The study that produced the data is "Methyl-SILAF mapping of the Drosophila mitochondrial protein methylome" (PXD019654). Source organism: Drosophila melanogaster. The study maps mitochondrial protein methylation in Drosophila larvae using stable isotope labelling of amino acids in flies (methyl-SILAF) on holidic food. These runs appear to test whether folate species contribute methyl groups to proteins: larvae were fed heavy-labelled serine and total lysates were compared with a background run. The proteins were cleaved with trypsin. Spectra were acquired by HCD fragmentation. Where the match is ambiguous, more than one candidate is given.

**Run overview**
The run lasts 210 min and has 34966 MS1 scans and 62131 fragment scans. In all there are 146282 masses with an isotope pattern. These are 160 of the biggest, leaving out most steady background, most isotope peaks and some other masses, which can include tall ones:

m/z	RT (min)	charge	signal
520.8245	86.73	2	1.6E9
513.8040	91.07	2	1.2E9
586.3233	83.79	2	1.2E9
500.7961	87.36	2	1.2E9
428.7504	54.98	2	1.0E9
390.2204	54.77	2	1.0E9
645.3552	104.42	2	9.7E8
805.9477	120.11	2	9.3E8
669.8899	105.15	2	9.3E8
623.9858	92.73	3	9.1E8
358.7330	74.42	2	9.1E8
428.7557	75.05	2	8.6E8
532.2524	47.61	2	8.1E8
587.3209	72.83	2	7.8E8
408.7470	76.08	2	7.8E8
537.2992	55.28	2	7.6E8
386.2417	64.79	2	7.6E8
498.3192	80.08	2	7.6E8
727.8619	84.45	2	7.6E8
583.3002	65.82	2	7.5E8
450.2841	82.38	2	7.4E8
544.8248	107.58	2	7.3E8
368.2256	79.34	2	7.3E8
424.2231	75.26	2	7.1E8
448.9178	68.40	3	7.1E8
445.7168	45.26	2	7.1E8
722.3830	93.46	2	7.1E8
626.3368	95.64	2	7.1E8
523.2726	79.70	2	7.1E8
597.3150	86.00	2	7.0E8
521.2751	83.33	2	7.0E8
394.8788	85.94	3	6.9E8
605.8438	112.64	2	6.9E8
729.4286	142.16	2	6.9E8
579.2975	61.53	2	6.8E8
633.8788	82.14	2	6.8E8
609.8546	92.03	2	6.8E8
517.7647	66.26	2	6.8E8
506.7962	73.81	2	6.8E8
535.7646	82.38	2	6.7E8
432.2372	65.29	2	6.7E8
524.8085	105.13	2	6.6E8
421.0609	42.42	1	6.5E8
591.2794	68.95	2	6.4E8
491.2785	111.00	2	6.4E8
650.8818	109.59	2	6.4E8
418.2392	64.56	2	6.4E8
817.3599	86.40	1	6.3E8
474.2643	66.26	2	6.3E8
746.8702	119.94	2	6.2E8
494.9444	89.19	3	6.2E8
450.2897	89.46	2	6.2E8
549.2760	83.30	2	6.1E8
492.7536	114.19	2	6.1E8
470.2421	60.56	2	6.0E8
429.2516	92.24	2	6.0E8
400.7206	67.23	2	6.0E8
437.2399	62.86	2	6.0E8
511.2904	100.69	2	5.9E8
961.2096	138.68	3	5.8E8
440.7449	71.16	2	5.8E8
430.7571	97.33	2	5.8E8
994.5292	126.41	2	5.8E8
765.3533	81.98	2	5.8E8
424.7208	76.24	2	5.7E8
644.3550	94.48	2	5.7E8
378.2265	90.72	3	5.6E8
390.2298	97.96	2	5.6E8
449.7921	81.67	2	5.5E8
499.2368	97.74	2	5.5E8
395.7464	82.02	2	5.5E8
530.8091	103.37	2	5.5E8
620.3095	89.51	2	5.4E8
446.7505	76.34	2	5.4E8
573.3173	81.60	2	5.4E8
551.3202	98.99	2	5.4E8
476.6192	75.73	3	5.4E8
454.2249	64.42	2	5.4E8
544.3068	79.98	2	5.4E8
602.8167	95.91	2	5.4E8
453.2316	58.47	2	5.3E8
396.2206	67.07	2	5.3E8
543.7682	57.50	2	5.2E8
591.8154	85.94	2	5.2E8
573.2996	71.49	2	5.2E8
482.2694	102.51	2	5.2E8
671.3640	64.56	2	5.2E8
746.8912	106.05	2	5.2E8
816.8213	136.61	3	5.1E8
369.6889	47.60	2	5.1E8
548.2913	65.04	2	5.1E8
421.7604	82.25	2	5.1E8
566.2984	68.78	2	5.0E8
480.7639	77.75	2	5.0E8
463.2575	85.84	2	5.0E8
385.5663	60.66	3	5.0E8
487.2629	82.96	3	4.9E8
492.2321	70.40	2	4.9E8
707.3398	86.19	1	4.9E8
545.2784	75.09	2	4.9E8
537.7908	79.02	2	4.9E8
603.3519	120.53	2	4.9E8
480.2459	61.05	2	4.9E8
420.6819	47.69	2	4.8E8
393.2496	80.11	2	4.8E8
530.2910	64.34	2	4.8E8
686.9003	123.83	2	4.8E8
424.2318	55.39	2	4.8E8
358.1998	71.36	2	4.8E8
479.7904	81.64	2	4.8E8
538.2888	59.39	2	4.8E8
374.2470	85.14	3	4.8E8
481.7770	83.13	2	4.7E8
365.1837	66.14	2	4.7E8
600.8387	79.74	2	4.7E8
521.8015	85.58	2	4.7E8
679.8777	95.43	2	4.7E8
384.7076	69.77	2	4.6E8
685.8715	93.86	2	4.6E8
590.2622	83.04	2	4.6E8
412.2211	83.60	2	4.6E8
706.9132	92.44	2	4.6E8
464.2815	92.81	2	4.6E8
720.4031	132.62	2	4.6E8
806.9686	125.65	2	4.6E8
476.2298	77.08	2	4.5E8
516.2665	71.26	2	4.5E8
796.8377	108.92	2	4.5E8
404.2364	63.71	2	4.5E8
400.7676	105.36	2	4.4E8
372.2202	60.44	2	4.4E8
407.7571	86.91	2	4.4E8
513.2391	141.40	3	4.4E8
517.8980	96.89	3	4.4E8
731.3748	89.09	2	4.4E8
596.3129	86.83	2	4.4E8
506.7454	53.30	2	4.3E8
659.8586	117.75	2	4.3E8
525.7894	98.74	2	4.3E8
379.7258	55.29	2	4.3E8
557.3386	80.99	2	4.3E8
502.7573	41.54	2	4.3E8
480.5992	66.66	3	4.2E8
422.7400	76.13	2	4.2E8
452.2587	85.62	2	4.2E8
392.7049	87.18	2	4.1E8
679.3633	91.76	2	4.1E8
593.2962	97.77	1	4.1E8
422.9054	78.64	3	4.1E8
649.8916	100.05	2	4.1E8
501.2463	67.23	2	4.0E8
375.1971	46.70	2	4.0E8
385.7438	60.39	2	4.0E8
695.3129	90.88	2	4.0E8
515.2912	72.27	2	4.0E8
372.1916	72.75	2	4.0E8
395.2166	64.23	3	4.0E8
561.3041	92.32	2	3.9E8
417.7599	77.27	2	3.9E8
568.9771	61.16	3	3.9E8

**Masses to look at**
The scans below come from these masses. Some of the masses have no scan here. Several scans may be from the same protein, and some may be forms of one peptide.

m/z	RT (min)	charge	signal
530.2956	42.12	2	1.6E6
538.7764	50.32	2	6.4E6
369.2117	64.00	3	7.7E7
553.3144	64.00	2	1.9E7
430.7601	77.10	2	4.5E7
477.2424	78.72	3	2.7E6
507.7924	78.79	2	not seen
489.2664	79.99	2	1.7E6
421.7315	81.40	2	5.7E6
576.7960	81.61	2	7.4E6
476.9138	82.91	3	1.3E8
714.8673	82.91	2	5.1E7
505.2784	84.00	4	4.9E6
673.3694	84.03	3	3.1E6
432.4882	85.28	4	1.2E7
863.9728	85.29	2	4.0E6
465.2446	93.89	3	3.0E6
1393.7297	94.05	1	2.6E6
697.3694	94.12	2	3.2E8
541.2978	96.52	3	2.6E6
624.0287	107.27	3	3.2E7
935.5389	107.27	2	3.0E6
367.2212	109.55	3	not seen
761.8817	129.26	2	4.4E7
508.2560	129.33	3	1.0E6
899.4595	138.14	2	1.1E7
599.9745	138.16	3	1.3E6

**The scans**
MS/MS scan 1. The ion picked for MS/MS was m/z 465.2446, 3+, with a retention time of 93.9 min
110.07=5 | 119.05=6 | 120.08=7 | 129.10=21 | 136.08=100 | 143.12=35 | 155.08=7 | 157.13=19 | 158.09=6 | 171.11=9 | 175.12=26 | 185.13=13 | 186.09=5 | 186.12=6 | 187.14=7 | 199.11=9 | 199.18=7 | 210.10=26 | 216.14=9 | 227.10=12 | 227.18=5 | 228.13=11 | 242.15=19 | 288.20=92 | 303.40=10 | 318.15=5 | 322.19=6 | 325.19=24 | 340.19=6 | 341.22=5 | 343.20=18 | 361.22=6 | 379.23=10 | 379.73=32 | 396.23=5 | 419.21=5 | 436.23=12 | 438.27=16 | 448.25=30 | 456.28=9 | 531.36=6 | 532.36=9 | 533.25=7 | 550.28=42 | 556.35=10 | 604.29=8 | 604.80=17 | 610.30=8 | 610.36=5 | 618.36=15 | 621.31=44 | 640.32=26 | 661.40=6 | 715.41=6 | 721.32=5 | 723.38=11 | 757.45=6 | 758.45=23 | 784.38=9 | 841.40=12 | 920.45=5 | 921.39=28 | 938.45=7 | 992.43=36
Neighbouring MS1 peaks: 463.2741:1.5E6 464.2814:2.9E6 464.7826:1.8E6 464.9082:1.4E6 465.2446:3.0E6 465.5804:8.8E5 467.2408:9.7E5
What each peak is: imm(F) = 120.08 | imm(Y) = 136.08 | y1-NH3 = 158.09 | y1 = 175.12 | b2 = 242.15 | PGY internal = 318.15 | y2 = 322.19 | b3-H2O = 325.19 | b3 = 343.20 | y3-NH3 = 419.21 | y3 = 436.23 | b4-H2O = 438.27 | b4 = 456.28 | y4-NH3 = 533.25 | y4 = 550.28 | y5-NH3 = 604.29 | b6 = 610.36 | y5 = 621.31 | y6 = 784.38 | y7 = 841.40 | y8 = 938.45
Top hit: IQTIPGYANNFR (confidence 0.90)

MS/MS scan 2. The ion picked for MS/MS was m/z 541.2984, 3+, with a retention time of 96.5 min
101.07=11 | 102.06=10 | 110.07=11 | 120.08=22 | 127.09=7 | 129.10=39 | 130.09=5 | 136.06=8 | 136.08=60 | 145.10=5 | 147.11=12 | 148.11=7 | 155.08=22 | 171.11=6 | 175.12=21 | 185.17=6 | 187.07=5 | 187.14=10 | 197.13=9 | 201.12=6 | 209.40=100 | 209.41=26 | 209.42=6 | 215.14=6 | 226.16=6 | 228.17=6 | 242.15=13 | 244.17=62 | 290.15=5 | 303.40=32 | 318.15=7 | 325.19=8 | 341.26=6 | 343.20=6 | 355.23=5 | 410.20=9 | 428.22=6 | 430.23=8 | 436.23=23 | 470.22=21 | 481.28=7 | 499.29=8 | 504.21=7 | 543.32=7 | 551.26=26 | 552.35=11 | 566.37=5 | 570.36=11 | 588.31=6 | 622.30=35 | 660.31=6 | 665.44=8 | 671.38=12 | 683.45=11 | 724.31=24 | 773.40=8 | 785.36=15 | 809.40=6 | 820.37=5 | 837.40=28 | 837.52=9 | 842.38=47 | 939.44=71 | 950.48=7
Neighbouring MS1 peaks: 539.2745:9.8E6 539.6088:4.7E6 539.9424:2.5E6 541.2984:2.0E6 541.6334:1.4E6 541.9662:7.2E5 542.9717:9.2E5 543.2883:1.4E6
What each peak is: imm(Q) = 101.07 | imm(F) = 120.08 | imm(Y) = 136.08 | y1 = 175.12 | b4-H2O²⁺ = 226.16 | b2 = 228.17 | PGY internal = 318.15 | IQT-H2O internal = 325.19 | b3 = 341.26 | IQT internal = 343.20 | y3 = 436.23 | y8²⁺ = 470.22 | PGYAN[Deamidated] internal = 504.21 | y4 = 551.26 | b5-H2O = 552.35 | b5 = 570.36 | y5 = 622.30 | b6-H2O = 665.44 | b6 = 683.45 | y6 = 785.36 | b8 = 837.52 | y7 = 842.38 | y8 = 939.44
Top hit: VKIQTIPGYAN[Deamidated]NFR (confidence 0.98)

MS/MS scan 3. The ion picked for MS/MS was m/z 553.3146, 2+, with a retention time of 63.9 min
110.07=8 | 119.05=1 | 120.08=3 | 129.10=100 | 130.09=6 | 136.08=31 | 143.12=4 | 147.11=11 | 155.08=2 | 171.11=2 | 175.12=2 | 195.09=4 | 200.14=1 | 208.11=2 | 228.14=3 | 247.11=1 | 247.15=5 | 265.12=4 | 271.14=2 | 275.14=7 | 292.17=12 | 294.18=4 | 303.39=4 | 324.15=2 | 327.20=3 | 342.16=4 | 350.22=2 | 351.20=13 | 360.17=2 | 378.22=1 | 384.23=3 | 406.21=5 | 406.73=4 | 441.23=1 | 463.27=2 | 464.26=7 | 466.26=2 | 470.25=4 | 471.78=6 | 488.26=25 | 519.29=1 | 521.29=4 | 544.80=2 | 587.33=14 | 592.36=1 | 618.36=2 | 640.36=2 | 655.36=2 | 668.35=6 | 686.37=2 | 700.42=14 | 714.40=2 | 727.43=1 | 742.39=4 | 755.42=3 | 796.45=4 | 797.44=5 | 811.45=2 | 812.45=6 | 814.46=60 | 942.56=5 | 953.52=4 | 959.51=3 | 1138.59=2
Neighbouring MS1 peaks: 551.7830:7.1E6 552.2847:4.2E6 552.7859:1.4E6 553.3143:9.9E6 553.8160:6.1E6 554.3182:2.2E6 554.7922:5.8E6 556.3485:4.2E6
What each peak is: imm(H) = 110.07 | imm(F) = 120.08 | y1-H2O = 129.10 | y1-NH3 = 130.09 | imm(Y) = 136.08 | y1 = 147.11 | HG internal = 195.09 | NL-CO internal = 200.14 | NL internal = 228.14 | b2-NH3 = 275.14 | b2 = 292.17 | y2 = 294.18 | NLV internal = 327.20 | HGF internal = 342.16 | LVH internal = 350.22 | y3 = 351.20 | b6²⁺ = 378.22 | b3 = 406.21 | VHGF internal = 441.23 | y8-NH3²⁺ = 463.27 | NLVH internal = 464.26 | y4-H2O = 470.25 | y8²⁺ = 471.78 | y4 = 488.26 | b4 = 519.29 | prec-NH3²⁺ = 544.80 | y5 = 587.33 | b5 = 618.36 | y6 = 700.42 | a6 = 727.43 | b6 = 755.42 | y7-NH3 = 797.44 | y7 = 814.46 | y8 = 942.56 | b8 = 959.51
Top hit: YKNLVHGFK (confidence 0.99)

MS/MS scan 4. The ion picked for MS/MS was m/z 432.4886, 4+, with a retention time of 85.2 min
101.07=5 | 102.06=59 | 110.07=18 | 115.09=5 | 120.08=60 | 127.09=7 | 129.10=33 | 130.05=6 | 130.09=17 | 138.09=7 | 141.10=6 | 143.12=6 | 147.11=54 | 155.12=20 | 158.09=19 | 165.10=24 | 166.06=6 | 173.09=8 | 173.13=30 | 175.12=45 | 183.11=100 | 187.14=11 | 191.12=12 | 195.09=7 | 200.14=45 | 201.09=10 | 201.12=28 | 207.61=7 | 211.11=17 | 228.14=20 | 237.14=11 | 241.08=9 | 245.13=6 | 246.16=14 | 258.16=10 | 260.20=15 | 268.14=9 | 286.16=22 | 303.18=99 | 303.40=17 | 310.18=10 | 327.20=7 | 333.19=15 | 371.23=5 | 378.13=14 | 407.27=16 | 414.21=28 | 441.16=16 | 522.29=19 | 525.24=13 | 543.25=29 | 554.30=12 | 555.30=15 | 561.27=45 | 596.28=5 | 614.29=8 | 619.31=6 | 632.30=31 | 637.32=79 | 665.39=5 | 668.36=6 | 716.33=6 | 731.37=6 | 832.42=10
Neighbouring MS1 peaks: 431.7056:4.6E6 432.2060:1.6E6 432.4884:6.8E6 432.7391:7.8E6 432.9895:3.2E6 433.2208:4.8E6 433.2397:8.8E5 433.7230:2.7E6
What each peak is: imm(E) = 102.06 | imm(H) = 110.07 | imm(F) = 120.08 | y1-NH3 = 158.09 | AE-CO internal = 173.09 | VT-CO internal = 173.13 | y1 = 175.12 | VT-H2O internal = 183.11 | HG internal = 195.09 | a2 = 200.14 | AE internal = 201.09 | VT internal = 201.12 | y4-H2O²⁺ = 207.61 | b2-NH3 = 211.11 | b2 = 228.14 | VH internal = 237.14 | y2 = 246.16 | y3-NH3 = 286.16 | y3 = 303.18 | b3-NH3 = 310.18 | b3 = 327.20 | GFK internal = 333.19 | VTVA internal = 371.23 | y4-H2O = 414.21 | y5-H2O = 543.25 | y5 = 561.27 | y6-H2O = 614.29 | y6 = 632.30 | b6 = 668.36 | y7 = 731.37 | y8 = 832.42
Top hit: NLVHGFKVTVAEEGAR (confidence 0.99)

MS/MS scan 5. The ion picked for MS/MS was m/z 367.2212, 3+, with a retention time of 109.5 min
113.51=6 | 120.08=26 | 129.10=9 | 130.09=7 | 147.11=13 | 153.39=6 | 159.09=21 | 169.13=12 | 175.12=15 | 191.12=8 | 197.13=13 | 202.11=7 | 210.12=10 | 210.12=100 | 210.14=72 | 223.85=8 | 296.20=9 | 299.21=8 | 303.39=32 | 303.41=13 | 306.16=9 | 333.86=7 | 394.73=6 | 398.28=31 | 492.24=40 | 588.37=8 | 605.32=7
What each peak is: imm(W) = 159.09 | y1 = 175.12 | b6-NH3²⁺ = 296.20 | b3 = 299.21 | y2 = 306.16 | b4 = 398.28 | y3 = 492.24 | y4 = 605.32
Top hit: KGLVPLWMR (confidence 0.99)

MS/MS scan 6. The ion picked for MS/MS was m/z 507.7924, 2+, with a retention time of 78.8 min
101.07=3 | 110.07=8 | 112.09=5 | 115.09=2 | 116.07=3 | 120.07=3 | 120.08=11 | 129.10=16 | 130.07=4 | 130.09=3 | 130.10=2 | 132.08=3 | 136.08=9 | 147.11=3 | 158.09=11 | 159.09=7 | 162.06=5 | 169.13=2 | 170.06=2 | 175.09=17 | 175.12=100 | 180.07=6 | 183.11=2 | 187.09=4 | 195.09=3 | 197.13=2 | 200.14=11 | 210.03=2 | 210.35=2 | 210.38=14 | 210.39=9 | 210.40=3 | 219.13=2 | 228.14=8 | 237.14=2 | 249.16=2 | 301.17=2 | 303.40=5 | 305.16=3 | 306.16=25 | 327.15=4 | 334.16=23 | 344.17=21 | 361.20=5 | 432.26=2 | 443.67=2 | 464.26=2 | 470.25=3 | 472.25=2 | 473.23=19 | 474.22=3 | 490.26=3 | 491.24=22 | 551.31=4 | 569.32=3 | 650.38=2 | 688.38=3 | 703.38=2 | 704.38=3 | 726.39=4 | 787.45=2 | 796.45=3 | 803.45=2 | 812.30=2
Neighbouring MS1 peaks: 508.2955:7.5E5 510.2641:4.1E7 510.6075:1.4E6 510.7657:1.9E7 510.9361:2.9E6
What each peak is: imm(H) = 110.07 | y1 = 120.07 | imm(F) = 120.08 | a2 = 200.14 | y2 = 219.13 | b2 = 228.14 | b4 = 464.26 | y5 = 551.31 | y6 = 688.38 | y7 = 787.45 | b7 = 796.45
Top hit: NLVHGFKVT (confidence 0.55)

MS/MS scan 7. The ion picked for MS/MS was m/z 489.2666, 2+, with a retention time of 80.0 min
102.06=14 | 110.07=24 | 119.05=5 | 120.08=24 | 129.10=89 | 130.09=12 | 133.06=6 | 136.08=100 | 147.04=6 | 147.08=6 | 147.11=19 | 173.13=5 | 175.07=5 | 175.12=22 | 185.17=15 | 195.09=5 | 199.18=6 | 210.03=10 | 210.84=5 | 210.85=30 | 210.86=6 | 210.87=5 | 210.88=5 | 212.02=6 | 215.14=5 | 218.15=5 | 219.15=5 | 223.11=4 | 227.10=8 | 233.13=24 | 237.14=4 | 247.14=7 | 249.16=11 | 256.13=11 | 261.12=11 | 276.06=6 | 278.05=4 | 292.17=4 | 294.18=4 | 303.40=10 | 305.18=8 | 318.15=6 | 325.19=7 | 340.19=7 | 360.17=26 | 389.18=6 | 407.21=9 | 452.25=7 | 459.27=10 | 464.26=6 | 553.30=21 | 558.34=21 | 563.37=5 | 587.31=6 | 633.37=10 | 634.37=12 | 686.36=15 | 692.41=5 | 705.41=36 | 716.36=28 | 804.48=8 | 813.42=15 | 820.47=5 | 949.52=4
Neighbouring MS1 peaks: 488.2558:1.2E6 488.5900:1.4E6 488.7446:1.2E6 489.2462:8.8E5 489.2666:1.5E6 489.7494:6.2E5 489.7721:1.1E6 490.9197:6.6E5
What each peak is: -
Top hit: unknown

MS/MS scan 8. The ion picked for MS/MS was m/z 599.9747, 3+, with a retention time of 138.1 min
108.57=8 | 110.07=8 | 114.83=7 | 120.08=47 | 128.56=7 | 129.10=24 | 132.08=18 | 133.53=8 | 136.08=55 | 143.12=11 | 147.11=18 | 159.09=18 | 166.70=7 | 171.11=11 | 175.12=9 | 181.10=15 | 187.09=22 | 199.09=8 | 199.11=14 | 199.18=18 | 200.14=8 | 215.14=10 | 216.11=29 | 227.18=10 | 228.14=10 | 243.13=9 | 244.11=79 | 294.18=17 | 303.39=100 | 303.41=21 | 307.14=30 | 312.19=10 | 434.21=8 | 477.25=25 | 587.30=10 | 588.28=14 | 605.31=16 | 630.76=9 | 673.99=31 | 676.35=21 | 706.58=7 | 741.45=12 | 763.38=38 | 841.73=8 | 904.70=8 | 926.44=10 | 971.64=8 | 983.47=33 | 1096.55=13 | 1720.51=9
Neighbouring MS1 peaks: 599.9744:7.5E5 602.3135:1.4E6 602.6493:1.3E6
What each peak is: imm(F) = 120.08 | y1-H2O = 129.10 | imm(Y) = 136.08 | LG-CO internal = 143.12 | y1 = 147.11 | imm(W) = 159.09 | LG internal = 171.11 | PT-H2O internal = 181.10 | PT internal = 199.11 | LL-CO internal = 199.18 | TL internal = 215.14 | a2 = 216.11 | LL internal = 227.18 | b2 = 244.11 | PTL-H2O internal = 294.18 | y2 = 307.14 | PTL internal = 312.19 | y4 = 477.25 | y5-NH3 = 588.28 | y5 = 605.31 | y6 = 676.35 | y7 = 763.38 | y8 = 926.44 | y9 = 983.47 | y10 = 1096.55
Top hit: GWFPTLLGYSAQGLC[Carbamidomethyl]K (confidence 0.99)

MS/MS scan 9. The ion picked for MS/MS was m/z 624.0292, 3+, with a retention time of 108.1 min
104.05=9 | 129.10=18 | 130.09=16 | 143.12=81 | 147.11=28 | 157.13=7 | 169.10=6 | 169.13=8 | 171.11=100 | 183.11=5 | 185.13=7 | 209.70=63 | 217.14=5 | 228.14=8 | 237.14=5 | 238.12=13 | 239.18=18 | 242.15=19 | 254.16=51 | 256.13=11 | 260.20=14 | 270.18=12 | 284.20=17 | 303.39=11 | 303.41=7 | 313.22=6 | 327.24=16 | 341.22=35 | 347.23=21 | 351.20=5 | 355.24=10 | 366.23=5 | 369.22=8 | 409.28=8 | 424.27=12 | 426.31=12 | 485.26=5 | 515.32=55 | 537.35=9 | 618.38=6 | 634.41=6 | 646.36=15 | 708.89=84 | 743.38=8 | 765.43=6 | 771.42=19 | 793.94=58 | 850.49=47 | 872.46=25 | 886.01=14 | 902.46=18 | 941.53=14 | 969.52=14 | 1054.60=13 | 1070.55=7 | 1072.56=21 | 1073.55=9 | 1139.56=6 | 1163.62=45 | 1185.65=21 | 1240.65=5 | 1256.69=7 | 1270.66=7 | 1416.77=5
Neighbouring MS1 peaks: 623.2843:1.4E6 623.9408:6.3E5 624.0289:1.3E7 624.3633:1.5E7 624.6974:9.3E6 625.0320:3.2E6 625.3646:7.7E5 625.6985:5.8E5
What each peak is: imm(M) = 104.05 | y1-H2O = 129.10 | y1-NH3 = 130.09 | a2 = 143.12 | y1 = 147.11 | AL-CO internal = 157.13 | PA internal = 169.10 | b2 = 171.11 | AL internal = 185.13 | PAS-H2O internal = 238.12 | ALG internal = 242.15 | PR internal = 254.16 | PAS internal = 256.13 | y2 = 260.20 | b3 = 284.20 | a4 = 313.22 | b4 = 341.22 | y3 = 347.23 | ALGI internal = 355.24 | PASL internal = 369.22 | GIPR internal = 424.27 | y9²⁺ = 485.26 | y5 = 515.32 | y6 = 646.36 | y13²⁺ = 708.89 | y14²⁺ = 765.43 | y15²⁺ = 793.94 | y16²⁺ = 850.49 | y8 = 872.46 | y17²⁺ = 886.01 | y9 = 969.52 | y11 = 1163.62 | y13 = 1416.77
Top hit: VALGIPRPPPPEMPASLK (confidence 0.99)

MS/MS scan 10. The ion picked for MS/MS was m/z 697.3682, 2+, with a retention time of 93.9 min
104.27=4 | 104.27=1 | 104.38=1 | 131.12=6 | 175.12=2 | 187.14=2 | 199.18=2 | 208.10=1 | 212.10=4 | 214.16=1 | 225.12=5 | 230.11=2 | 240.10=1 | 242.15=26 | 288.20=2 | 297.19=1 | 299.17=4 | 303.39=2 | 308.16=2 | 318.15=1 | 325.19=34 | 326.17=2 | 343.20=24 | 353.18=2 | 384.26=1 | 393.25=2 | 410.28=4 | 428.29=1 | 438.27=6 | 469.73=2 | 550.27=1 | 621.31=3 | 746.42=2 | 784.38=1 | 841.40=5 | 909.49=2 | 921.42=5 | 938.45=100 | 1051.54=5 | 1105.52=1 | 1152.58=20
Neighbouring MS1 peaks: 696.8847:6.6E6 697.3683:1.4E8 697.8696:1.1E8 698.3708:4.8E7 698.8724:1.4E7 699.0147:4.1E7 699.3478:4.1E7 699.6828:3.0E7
Same neutral mass as scan 1, at another charge and at about the same time. Shared peaks include that scan's b2, b3, y1, y4, y5, y6, y7 and y8.
What each peak is: y1 = 175.12 | QT-H2O internal = 212.10 | a2 = 214.16 | b2-NH3 = 225.12 | QT internal = 230.11 | b2 = 242.15 | PGY internal = 318.15 | b3-H2O = 325.19 | b3-NH3 = 326.17 | b3 = 343.20 | b4-H2O = 438.27 | y8²⁺ = 469.73 | y4 = 550.27 | y5 = 621.31 | y6 = 784.38 | y7 = 841.40 | y8-NH3 = 921.42 | y8 = 938.45 | y9 = 1051.54 | y10 = 1152.58
Top hit: IQTIPGYANNFR (confidence 0.99)

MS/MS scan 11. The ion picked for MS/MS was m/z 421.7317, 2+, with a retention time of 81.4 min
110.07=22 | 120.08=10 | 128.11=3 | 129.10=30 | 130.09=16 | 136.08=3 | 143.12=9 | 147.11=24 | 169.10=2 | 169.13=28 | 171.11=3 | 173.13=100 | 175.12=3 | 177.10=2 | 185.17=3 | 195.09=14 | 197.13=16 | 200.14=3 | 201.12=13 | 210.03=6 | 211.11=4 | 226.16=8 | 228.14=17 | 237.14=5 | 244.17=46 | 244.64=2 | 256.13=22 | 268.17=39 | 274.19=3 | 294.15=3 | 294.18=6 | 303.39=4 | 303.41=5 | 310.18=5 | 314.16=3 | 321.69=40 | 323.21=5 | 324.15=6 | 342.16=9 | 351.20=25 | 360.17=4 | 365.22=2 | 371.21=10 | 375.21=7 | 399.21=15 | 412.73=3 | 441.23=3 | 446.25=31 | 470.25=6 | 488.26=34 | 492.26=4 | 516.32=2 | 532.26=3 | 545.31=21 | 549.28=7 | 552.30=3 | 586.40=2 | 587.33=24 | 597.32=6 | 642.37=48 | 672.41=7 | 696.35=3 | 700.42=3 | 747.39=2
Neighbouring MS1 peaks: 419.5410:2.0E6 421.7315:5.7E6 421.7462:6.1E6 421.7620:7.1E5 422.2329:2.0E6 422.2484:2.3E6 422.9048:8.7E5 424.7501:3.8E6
Compared with scan 3, this peptide measures about 263.17 Da lighter. The peaks in common include scan 3's y1, y2, y3, y4, y5 and y6. Moved by the same mass: scan 3's b4 to 256.13 (b2 here), b6 to 492.26 (b4 here), b8 to 696.35 (b6 here).
What each peak is: imm(H) = 110.07 | imm(F) = 120.08 | y1-H2O = 129.10 | y1-NH3 = 130.09 | y1 = 147.11 | a2 = 228.14 | y4²⁺ = 244.64 | b2 = 256.13 | VHG internal = 294.15 | y2 = 294.18 | HGF internal = 342.16 | y3 = 351.20 | prec-H2O²⁺ = 412.73 | VHGF internal = 441.23 | y4-H2O = 470.25 | y4 = 488.26 | b4 = 492.26 | b5-NH3 = 532.26 | b5 = 549.28 | y5 = 587.33 | b6 = 696.35 | y6 = 700.42
Top hit: [Formyl]-NLVHGFK (confidence 0.85)

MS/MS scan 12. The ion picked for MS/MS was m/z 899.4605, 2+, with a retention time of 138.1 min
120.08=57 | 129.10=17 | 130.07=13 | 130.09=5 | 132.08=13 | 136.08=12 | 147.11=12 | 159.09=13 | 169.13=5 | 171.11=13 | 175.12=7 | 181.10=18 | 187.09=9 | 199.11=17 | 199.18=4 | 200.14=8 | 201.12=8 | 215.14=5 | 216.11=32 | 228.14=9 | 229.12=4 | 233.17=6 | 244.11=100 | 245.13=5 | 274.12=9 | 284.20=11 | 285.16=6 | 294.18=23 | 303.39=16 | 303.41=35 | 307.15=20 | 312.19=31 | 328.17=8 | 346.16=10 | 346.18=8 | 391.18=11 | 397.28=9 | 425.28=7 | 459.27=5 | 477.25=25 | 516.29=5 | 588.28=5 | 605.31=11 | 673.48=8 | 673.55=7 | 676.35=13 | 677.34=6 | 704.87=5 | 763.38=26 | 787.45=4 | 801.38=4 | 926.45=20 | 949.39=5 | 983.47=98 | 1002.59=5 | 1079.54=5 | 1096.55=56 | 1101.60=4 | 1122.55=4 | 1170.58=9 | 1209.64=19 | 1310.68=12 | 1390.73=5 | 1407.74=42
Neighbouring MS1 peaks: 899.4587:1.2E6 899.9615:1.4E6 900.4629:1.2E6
Same neutral mass as scan 8, at another charge and at about the same time. The peaks in common include scan 8's y2, y4, y5, y6, y7, y8, y9 and y10.
What each peak is: imm(F) = 120.08 | y1-H2O = 129.10 | y1-NH3 = 130.09 | imm(Y) = 136.08 | y1 = 147.11 | imm(W) = 159.09 | LG internal = 171.11 | PT-H2O internal = 181.10 | PT internal = 199.11 | TL internal = 215.14 | a2 = 216.11 | b2 = 244.11 | FP internal = 245.13 | LLG internal = 284.20 | PTL-H2O internal = 294.18 | y2 = 307.15 | PTL internal = 312.19 | FPT-H2O internal = 328.17 | FPT internal = 346.18 | b3 = 391.18 | PTLL internal = 425.28 | FPTL internal = 459.27 | y4 = 477.25 | y5-NH3 = 588.28 | y5 = 605.31 | y6 = 676.35 | y7 = 763.38 | y8 = 926.45 | y9 = 983.47 | y10 = 1096.55 | y11 = 1209.64 | y12 = 1310.68 | y13 = 1407.74
Top hit: GWFPTLLGYSAQGLC[Carbamidomethyl]K (confidence 0.99)

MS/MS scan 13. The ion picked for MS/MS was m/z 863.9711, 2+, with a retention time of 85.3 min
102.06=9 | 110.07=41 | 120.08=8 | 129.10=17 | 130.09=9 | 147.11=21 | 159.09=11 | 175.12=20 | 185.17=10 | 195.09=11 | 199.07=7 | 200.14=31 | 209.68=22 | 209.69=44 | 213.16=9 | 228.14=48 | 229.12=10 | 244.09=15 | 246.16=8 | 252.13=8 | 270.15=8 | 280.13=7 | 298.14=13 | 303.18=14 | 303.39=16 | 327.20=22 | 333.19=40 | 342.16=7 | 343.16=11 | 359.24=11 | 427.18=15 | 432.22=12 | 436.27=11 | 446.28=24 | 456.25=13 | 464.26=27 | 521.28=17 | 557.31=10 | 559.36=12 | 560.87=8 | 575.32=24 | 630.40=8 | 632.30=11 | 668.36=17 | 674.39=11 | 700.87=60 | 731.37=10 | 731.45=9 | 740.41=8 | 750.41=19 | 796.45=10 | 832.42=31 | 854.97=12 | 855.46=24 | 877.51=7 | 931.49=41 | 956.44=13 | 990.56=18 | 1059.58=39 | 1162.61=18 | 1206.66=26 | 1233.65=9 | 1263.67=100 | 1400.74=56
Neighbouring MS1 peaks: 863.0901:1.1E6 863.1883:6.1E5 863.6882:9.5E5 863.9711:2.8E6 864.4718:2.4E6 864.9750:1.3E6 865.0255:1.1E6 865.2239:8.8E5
The same neutral mass as scan 4, in a different charge state and at about the same time. Shared peaks include that scan's b3, b6, y1, y2, y3, y6, y7 and y8.
What each peak is: imm(E) = 102.06 | imm(H) = 110.07 | imm(F) = 120.08 | y1 = 175.12 | LV-CO internal = 185.17 | HG internal = 195.09 | a2 = 200.14 | LV internal = 213.16 | b2 = 228.14 | y2 = 246.16 | y3 = 303.18 | b3 = 327.20 | GFK internal = 333.19 | HGF internal = 342.16 | y4 = 432.22 | a4 = 436.27 | b4 = 464.26 | b5 = 521.28 | y6 = 632.30 | b6 = 668.36 | y13²⁺ = 700.87 | y7 = 731.37 | y14²⁺ = 750.41 | b7 = 796.45 | y8 = 832.42 | prec-H2O²⁺ = 854.97 | prec-NH3²⁺ = 855.46 | b8-H2O = 877.51 | y9 = 931.49 | y10 = 1059.58 | y11 = 1206.66 | y12 = 1263.67 | y13 = 1400.74
Top hit: NLVHGFKVTVAEEGAR (confidence 0.99)

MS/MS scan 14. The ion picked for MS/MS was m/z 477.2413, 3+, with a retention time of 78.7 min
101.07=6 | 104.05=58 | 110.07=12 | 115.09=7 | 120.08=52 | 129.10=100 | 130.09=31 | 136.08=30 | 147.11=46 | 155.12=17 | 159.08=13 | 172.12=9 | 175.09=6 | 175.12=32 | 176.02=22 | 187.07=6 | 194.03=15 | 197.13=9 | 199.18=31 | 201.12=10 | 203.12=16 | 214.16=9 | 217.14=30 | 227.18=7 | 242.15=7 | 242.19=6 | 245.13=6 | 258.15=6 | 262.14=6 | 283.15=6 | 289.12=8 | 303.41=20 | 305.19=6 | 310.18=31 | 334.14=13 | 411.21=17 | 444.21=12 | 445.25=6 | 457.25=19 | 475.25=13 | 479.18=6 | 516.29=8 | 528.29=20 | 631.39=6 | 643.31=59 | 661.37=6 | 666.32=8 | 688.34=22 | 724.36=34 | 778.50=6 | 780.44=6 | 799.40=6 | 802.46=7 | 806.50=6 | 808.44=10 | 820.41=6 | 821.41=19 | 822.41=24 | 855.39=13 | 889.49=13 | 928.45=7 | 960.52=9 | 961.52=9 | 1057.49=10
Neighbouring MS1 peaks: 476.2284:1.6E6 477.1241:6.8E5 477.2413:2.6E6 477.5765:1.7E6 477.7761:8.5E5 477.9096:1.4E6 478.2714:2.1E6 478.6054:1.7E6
What each peak is: imm(M) = 104.05 | imm(F) = 120.08 | y1-H2O = 129.10 | y1-NH3 = 130.09 | imm(Y) = 136.08 | y1 = 147.11 | a2 = 217.14 | b2 = 245.13 | y2 = 310.18 | N[Deamidated]AF internal = 334.14 | KEEG internal = 444.21 | y3 = 457.25 | y4 = 528.29 | y5 = 643.31 | b6 = 688.34 | y7 = 799.40 | y8 = 928.45 | y9 = 1057.49
Top hit: MLKEEGVN[Deamidated]AFYK (confidence 0.99)

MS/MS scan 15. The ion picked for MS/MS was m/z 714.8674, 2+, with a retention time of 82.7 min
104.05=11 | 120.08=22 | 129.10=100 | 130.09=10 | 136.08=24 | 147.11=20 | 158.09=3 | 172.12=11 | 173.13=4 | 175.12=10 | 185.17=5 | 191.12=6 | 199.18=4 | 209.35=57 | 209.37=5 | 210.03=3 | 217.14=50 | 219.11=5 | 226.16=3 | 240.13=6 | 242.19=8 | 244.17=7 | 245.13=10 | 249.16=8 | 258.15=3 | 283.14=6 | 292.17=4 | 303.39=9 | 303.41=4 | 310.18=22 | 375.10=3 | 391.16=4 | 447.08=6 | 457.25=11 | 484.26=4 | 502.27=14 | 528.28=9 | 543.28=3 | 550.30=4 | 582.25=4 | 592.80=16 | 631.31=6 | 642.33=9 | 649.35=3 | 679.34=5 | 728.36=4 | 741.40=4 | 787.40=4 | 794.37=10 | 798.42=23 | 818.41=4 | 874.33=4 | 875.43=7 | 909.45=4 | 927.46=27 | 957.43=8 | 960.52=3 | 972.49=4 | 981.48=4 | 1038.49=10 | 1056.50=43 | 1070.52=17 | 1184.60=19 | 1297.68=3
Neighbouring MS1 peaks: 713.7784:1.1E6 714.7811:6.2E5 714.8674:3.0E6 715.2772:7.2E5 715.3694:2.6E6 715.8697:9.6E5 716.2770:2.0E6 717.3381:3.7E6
Relative to scan 14, the neutral mass is about 0.98 Da lighter. Recurring here: that scan's b2, y1, y2, y3 and y4. Moved by the same mass: scan 14's y5 to 642.33, y7 to 798.42, y8 to 927.46, y9 to 1056.50.
What each peak is: imm(M) = 104.05 | imm(F) = 120.08 | y1-H2O = 129.10 | y1-NH3 = 130.09 | imm(Y) = 136.08 | y1 = 147.11 | AF-CO internal = 191.12 | a2 = 217.14 | AF internal = 219.11 | KE-H2O internal = 240.13 | LK internal = 242.19 | b2 = 245.13 | KE internal = 258.15 | y2-H2O = 292.17 | y2 = 310.18 | y3 = 457.25 | b4-H2O = 484.26 | b4 = 502.27 | y4 = 528.28 | y10²⁺ = 592.80 | b5 = 631.31 | y5 = 642.33 | y11²⁺ = 649.35 | y6 = 741.40 | b7 = 787.40 | y7 = 798.42 | y8-H2O = 909.45 | y8 = 927.46 | b9 = 972.49 | y9-H2O = 1038.49 | y9 = 1056.50 | y10 = 1184.60 | y11 = 1297.68
Top hit: MLKEEGVNAFYK (confidence 0.99)

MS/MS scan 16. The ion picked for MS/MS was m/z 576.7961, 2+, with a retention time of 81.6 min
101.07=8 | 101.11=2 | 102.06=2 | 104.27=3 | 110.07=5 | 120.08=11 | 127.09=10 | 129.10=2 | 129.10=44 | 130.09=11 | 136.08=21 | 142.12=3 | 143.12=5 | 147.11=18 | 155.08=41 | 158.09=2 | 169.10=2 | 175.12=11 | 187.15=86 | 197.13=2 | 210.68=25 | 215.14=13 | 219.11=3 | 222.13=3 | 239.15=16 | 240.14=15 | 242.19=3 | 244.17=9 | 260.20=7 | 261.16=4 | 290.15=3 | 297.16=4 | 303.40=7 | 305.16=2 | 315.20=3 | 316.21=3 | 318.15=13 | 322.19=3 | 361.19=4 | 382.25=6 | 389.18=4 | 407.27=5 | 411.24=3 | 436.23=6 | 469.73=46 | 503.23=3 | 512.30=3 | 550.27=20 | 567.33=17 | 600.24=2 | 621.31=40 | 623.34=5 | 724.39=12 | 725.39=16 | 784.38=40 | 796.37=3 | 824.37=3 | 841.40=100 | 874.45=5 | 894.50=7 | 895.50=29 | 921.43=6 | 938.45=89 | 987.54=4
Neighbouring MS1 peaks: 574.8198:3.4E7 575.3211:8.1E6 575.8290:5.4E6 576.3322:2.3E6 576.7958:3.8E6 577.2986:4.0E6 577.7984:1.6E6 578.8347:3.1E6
Against scan 1, the neutral mass is about 241.13 Da lighter. Shared peaks include that scan's y1, y2, y3, y4, y5, y6, y7 and y8.
What each peak is: imm(F) = 120.08 | PG-CO internal = 127.09 | imm(Y) = 136.08 | PG internal = 155.08 | y1-NH3 = 158.09 | y1 = 175.12 | a2 = 187.15 | b2-H2O = 197.13 | b2 = 215.14 | y2-NH3 = 305.16 | PGY internal = 318.15 | y2 = 322.19 | PGYA internal = 389.18 | y3 = 436.23 | y8²⁺ = 469.73 | PGYAN internal = 503.23 | y4 = 550.27 | y5 = 621.31 | y6 = 784.38 | y7-NH3 = 824.37 | y7 = 841.40 | y8-NH3 = 921.43 | y8 = 938.45
Top hit: TIPGYANNFR (confidence 0.99)

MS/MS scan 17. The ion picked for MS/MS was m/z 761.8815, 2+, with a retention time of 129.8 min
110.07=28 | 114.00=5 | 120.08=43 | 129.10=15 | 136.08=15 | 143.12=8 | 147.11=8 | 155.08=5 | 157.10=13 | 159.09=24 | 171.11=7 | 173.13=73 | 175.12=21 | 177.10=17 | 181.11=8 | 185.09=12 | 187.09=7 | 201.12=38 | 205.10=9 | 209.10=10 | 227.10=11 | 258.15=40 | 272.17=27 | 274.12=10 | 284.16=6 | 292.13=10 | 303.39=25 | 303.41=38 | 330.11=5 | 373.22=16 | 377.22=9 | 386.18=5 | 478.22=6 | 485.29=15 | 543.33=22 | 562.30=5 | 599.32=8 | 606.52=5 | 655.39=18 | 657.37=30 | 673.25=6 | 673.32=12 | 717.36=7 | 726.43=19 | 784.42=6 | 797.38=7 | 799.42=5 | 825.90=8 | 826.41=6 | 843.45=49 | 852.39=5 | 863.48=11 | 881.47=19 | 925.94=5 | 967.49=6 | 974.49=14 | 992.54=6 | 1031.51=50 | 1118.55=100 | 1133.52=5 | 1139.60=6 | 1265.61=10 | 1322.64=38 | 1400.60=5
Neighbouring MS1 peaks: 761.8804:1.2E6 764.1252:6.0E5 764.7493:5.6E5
What each peak is: imm(F) = 120.08 | LG-CO internal = 143.12 | imm(W) = 159.09 | LG internal = 171.11 | a2 = 173.13 | y1 = 175.12 | GF-CO internal = 177.10 | b2 = 201.12 | GF internal = 205.10 | b3 = 258.15 | y2 = 272.17 | GFS-H2O internal = 274.12 | GFS internal = 292.13 | y3 = 373.22 | y5 = 543.33 | y6 = 657.37 | y7 = 843.45 | y8 = 974.49 | y9 = 1031.51 | y10 = 1118.55 | b11-NH3 = 1133.52 | y11 = 1265.61 | y12 = 1322.64
Top hit: SLGFSGMWNGLTPR (confidence 0.99)

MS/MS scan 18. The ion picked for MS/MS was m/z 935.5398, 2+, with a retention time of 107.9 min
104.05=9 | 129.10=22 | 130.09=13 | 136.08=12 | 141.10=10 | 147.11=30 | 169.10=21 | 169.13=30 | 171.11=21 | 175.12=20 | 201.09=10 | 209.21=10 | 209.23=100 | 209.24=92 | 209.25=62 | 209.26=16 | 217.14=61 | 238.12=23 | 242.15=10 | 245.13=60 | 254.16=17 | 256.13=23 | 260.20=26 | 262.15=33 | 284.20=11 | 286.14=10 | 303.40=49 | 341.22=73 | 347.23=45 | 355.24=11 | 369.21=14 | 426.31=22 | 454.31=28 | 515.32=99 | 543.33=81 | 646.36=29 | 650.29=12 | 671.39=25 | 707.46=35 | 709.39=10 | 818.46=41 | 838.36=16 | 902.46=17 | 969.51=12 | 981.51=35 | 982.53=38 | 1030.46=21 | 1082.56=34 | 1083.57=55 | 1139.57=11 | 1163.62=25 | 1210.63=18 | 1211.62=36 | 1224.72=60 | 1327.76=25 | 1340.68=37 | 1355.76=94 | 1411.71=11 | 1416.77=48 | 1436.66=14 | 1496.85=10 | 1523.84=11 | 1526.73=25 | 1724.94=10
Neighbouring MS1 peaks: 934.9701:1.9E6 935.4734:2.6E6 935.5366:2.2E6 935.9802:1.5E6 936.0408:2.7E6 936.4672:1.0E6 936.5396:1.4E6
The same neutral mass as scan 9, in a different charge state and at about the same time. Shared peaks include scan 9's y1, y2, y3, y5, y6, y9, y11 and y13.
What each peak is: imm(M) = 104.05 | y1-H2O = 129.10 | y1-NH3 = 130.09 | y1 = 147.11 | b2 = 171.11 | PAS-H2O internal = 238.12 | ALG internal = 242.15 | PAS internal = 256.13 | y2 = 260.20 | b3 = 284.20 | b4 = 341.22 | y3 = 347.23 | ALGI internal = 355.24 | PASL internal = 369.21 | a5 = 426.31 | b5 = 454.31 | y5 = 515.32 | y6 = 646.36 | b7 = 707.46 | y9 = 969.51 | y11 = 1163.62 | b12 = 1224.72 | a13 = 1327.76 | b13 = 1355.76 | y13 = 1416.77 | b15 = 1523.84
Top hit: VALGIPRPPPPEMPASLK (confidence 0.99)
Another precursor seems to contribute: IMVDAEQTYFQPAISR, charge 2, m/z 934.97; its peaks: y1 = 175.12 | b2 = 245.13 | y2 = 262.15 | y5 = 543.33 | y6 = 671.39 | y7 = 818.46 | y8 = 981.51 | y9 = 1082.56 | y10 = 1210.63

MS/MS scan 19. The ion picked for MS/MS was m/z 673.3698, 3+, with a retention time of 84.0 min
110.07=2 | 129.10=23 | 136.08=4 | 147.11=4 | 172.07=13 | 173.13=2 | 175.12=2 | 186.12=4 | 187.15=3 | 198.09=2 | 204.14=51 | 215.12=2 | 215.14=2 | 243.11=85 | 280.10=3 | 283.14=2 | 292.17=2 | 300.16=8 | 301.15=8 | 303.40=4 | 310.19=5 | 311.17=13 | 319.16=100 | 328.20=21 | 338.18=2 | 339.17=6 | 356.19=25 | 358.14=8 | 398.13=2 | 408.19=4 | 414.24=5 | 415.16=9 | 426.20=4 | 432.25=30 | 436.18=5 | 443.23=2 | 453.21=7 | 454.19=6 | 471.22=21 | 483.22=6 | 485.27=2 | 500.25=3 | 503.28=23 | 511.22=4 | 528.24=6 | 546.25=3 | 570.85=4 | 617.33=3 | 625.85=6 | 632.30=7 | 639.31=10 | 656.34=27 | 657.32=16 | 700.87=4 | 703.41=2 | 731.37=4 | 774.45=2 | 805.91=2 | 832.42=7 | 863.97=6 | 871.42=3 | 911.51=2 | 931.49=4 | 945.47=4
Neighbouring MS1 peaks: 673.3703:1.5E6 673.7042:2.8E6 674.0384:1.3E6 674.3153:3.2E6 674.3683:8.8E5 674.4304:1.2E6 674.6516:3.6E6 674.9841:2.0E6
Relative to scan 13, this peptide measures about 291.16 Da heavier. The peaks in common include that scan's y1, y6, y7, y8, y9 and y13²⁺.
What each peak is: imm(H) = 110.07 | imm(Y) = 136.08 | y1 = 175.12 | b2 = 292.17 | y6 = 632.30 | y13²⁺ = 700.87 | y7 = 731.37 | y8 = 832.42 | y16²⁺ = 863.97 | y9 = 931.49
Top hit: YKNLVHGFKVTVAEEGAR (confidence 0.90)

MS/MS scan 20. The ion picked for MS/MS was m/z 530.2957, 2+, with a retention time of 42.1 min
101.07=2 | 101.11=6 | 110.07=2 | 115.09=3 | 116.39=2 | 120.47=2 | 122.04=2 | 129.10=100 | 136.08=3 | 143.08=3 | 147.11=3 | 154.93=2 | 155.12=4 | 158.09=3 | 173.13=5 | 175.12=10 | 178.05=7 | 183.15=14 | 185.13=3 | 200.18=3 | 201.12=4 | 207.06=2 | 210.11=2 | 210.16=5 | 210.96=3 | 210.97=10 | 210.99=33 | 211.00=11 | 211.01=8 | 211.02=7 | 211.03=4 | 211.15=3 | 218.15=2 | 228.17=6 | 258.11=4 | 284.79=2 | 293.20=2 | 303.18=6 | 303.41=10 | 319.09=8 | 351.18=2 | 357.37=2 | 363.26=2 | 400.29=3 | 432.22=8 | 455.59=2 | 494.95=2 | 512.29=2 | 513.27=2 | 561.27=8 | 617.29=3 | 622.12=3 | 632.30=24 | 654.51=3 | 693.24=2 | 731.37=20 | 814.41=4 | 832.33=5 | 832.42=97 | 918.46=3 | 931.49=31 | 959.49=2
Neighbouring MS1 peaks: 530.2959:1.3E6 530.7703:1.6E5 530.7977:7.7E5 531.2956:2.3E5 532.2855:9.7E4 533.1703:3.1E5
Compared with scan 4, the neutral mass is about 667.35 Da lighter. Shared peaks include scan 4's y1, y3, y5, y6, y7 and y8.
What each peak is: a1 = 101.11 | y1-NH3 = 158.09 | VT-CO internal = 173.13 | y1 = 175.12 | a2 = 200.18 | VT internal = 201.12 | b2-H2O = 210.16 | b2-NH3 = 211.15 | b2 = 228.17 | EGA internal = 258.11 | y3 = 303.18 | y4 = 432.22 | y5 = 561.27 | y6 = 632.30 | y7 = 731.37 | y8-H2O = 814.41 | y8 = 832.42 | y9 = 931.49
Top hit: KVTVAEEGAR (confidence 0.99)

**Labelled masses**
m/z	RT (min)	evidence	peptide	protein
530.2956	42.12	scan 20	KVTVAEEGAR	Mpcp2
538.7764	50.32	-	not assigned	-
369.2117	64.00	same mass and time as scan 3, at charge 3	YKNLVHGFK	Mpcp2
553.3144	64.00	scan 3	YKNLVHGFK	Mpcp2
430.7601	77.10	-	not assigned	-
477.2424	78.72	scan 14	MLKEEGVN[Deamidated]AFYK	Mpcp2
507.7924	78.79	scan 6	NLVHGFKVT (uncertain)	Mpcp2, if the peptide is right
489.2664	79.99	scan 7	not assigned	-
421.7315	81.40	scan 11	[Formyl]-NLVHGFK	Mpcp2
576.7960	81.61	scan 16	TIPGYANNFR	Mpcp2
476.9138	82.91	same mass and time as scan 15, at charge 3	MLKEEGVNAFYK	Mpcp2
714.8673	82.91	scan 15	MLKEEGVNAFYK	Mpcp2
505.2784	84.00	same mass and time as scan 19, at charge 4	YKNLVHGFKVTVAEEGAR	Mpcp2
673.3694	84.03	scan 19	YKNLVHGFKVTVAEEGAR	Mpcp2
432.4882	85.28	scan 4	NLVHGFKVTVAEEGAR	Mpcp2
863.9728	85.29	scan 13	NLVHGFKVTVAEEGAR	Mpcp2
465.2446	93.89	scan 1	IQTIPGYANNFR	Mpcp2
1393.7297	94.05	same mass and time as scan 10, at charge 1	IQTIPGYANNFR	Mpcp2
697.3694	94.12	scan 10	IQTIPGYANNFR	Mpcp2
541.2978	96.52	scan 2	VKIQTIPGYAN[Deamidated]NFR	Mpcp2
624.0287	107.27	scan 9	VALGIPRPPPPEMPASLK	Mpcp2
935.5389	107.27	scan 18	VALGIPRPPPPEMPASLK	Mpcp2
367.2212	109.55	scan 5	KGLVPLWMR	Mpcp2
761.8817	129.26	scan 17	SLGFSGMWNGLTPR	Mpcp2
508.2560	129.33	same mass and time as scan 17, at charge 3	SLGFSGMWNGLTPR	Mpcp2
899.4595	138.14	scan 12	GWFPTLLGYSAQGLC[Carbamidomethyl]K	Mpcp2
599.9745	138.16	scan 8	GWFPTLLGYSAQGLC[Carbamidomethyl]K	Mpcp2

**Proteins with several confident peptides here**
- Scans 1, 2, 3, 4, 5, 8, 9, 10, 11, 12, 13, 14, 15, 16, 17, 18, 19 and 20: 13 peptides of Phosphate carrier protein, mitochondrial (Mpcp2, Q9XZE4). These scans cover residues 97-114, 119-134, 185-198, 204-223, 302-315 and 335-352 of its 356 residues. Scan 6 may belong here too.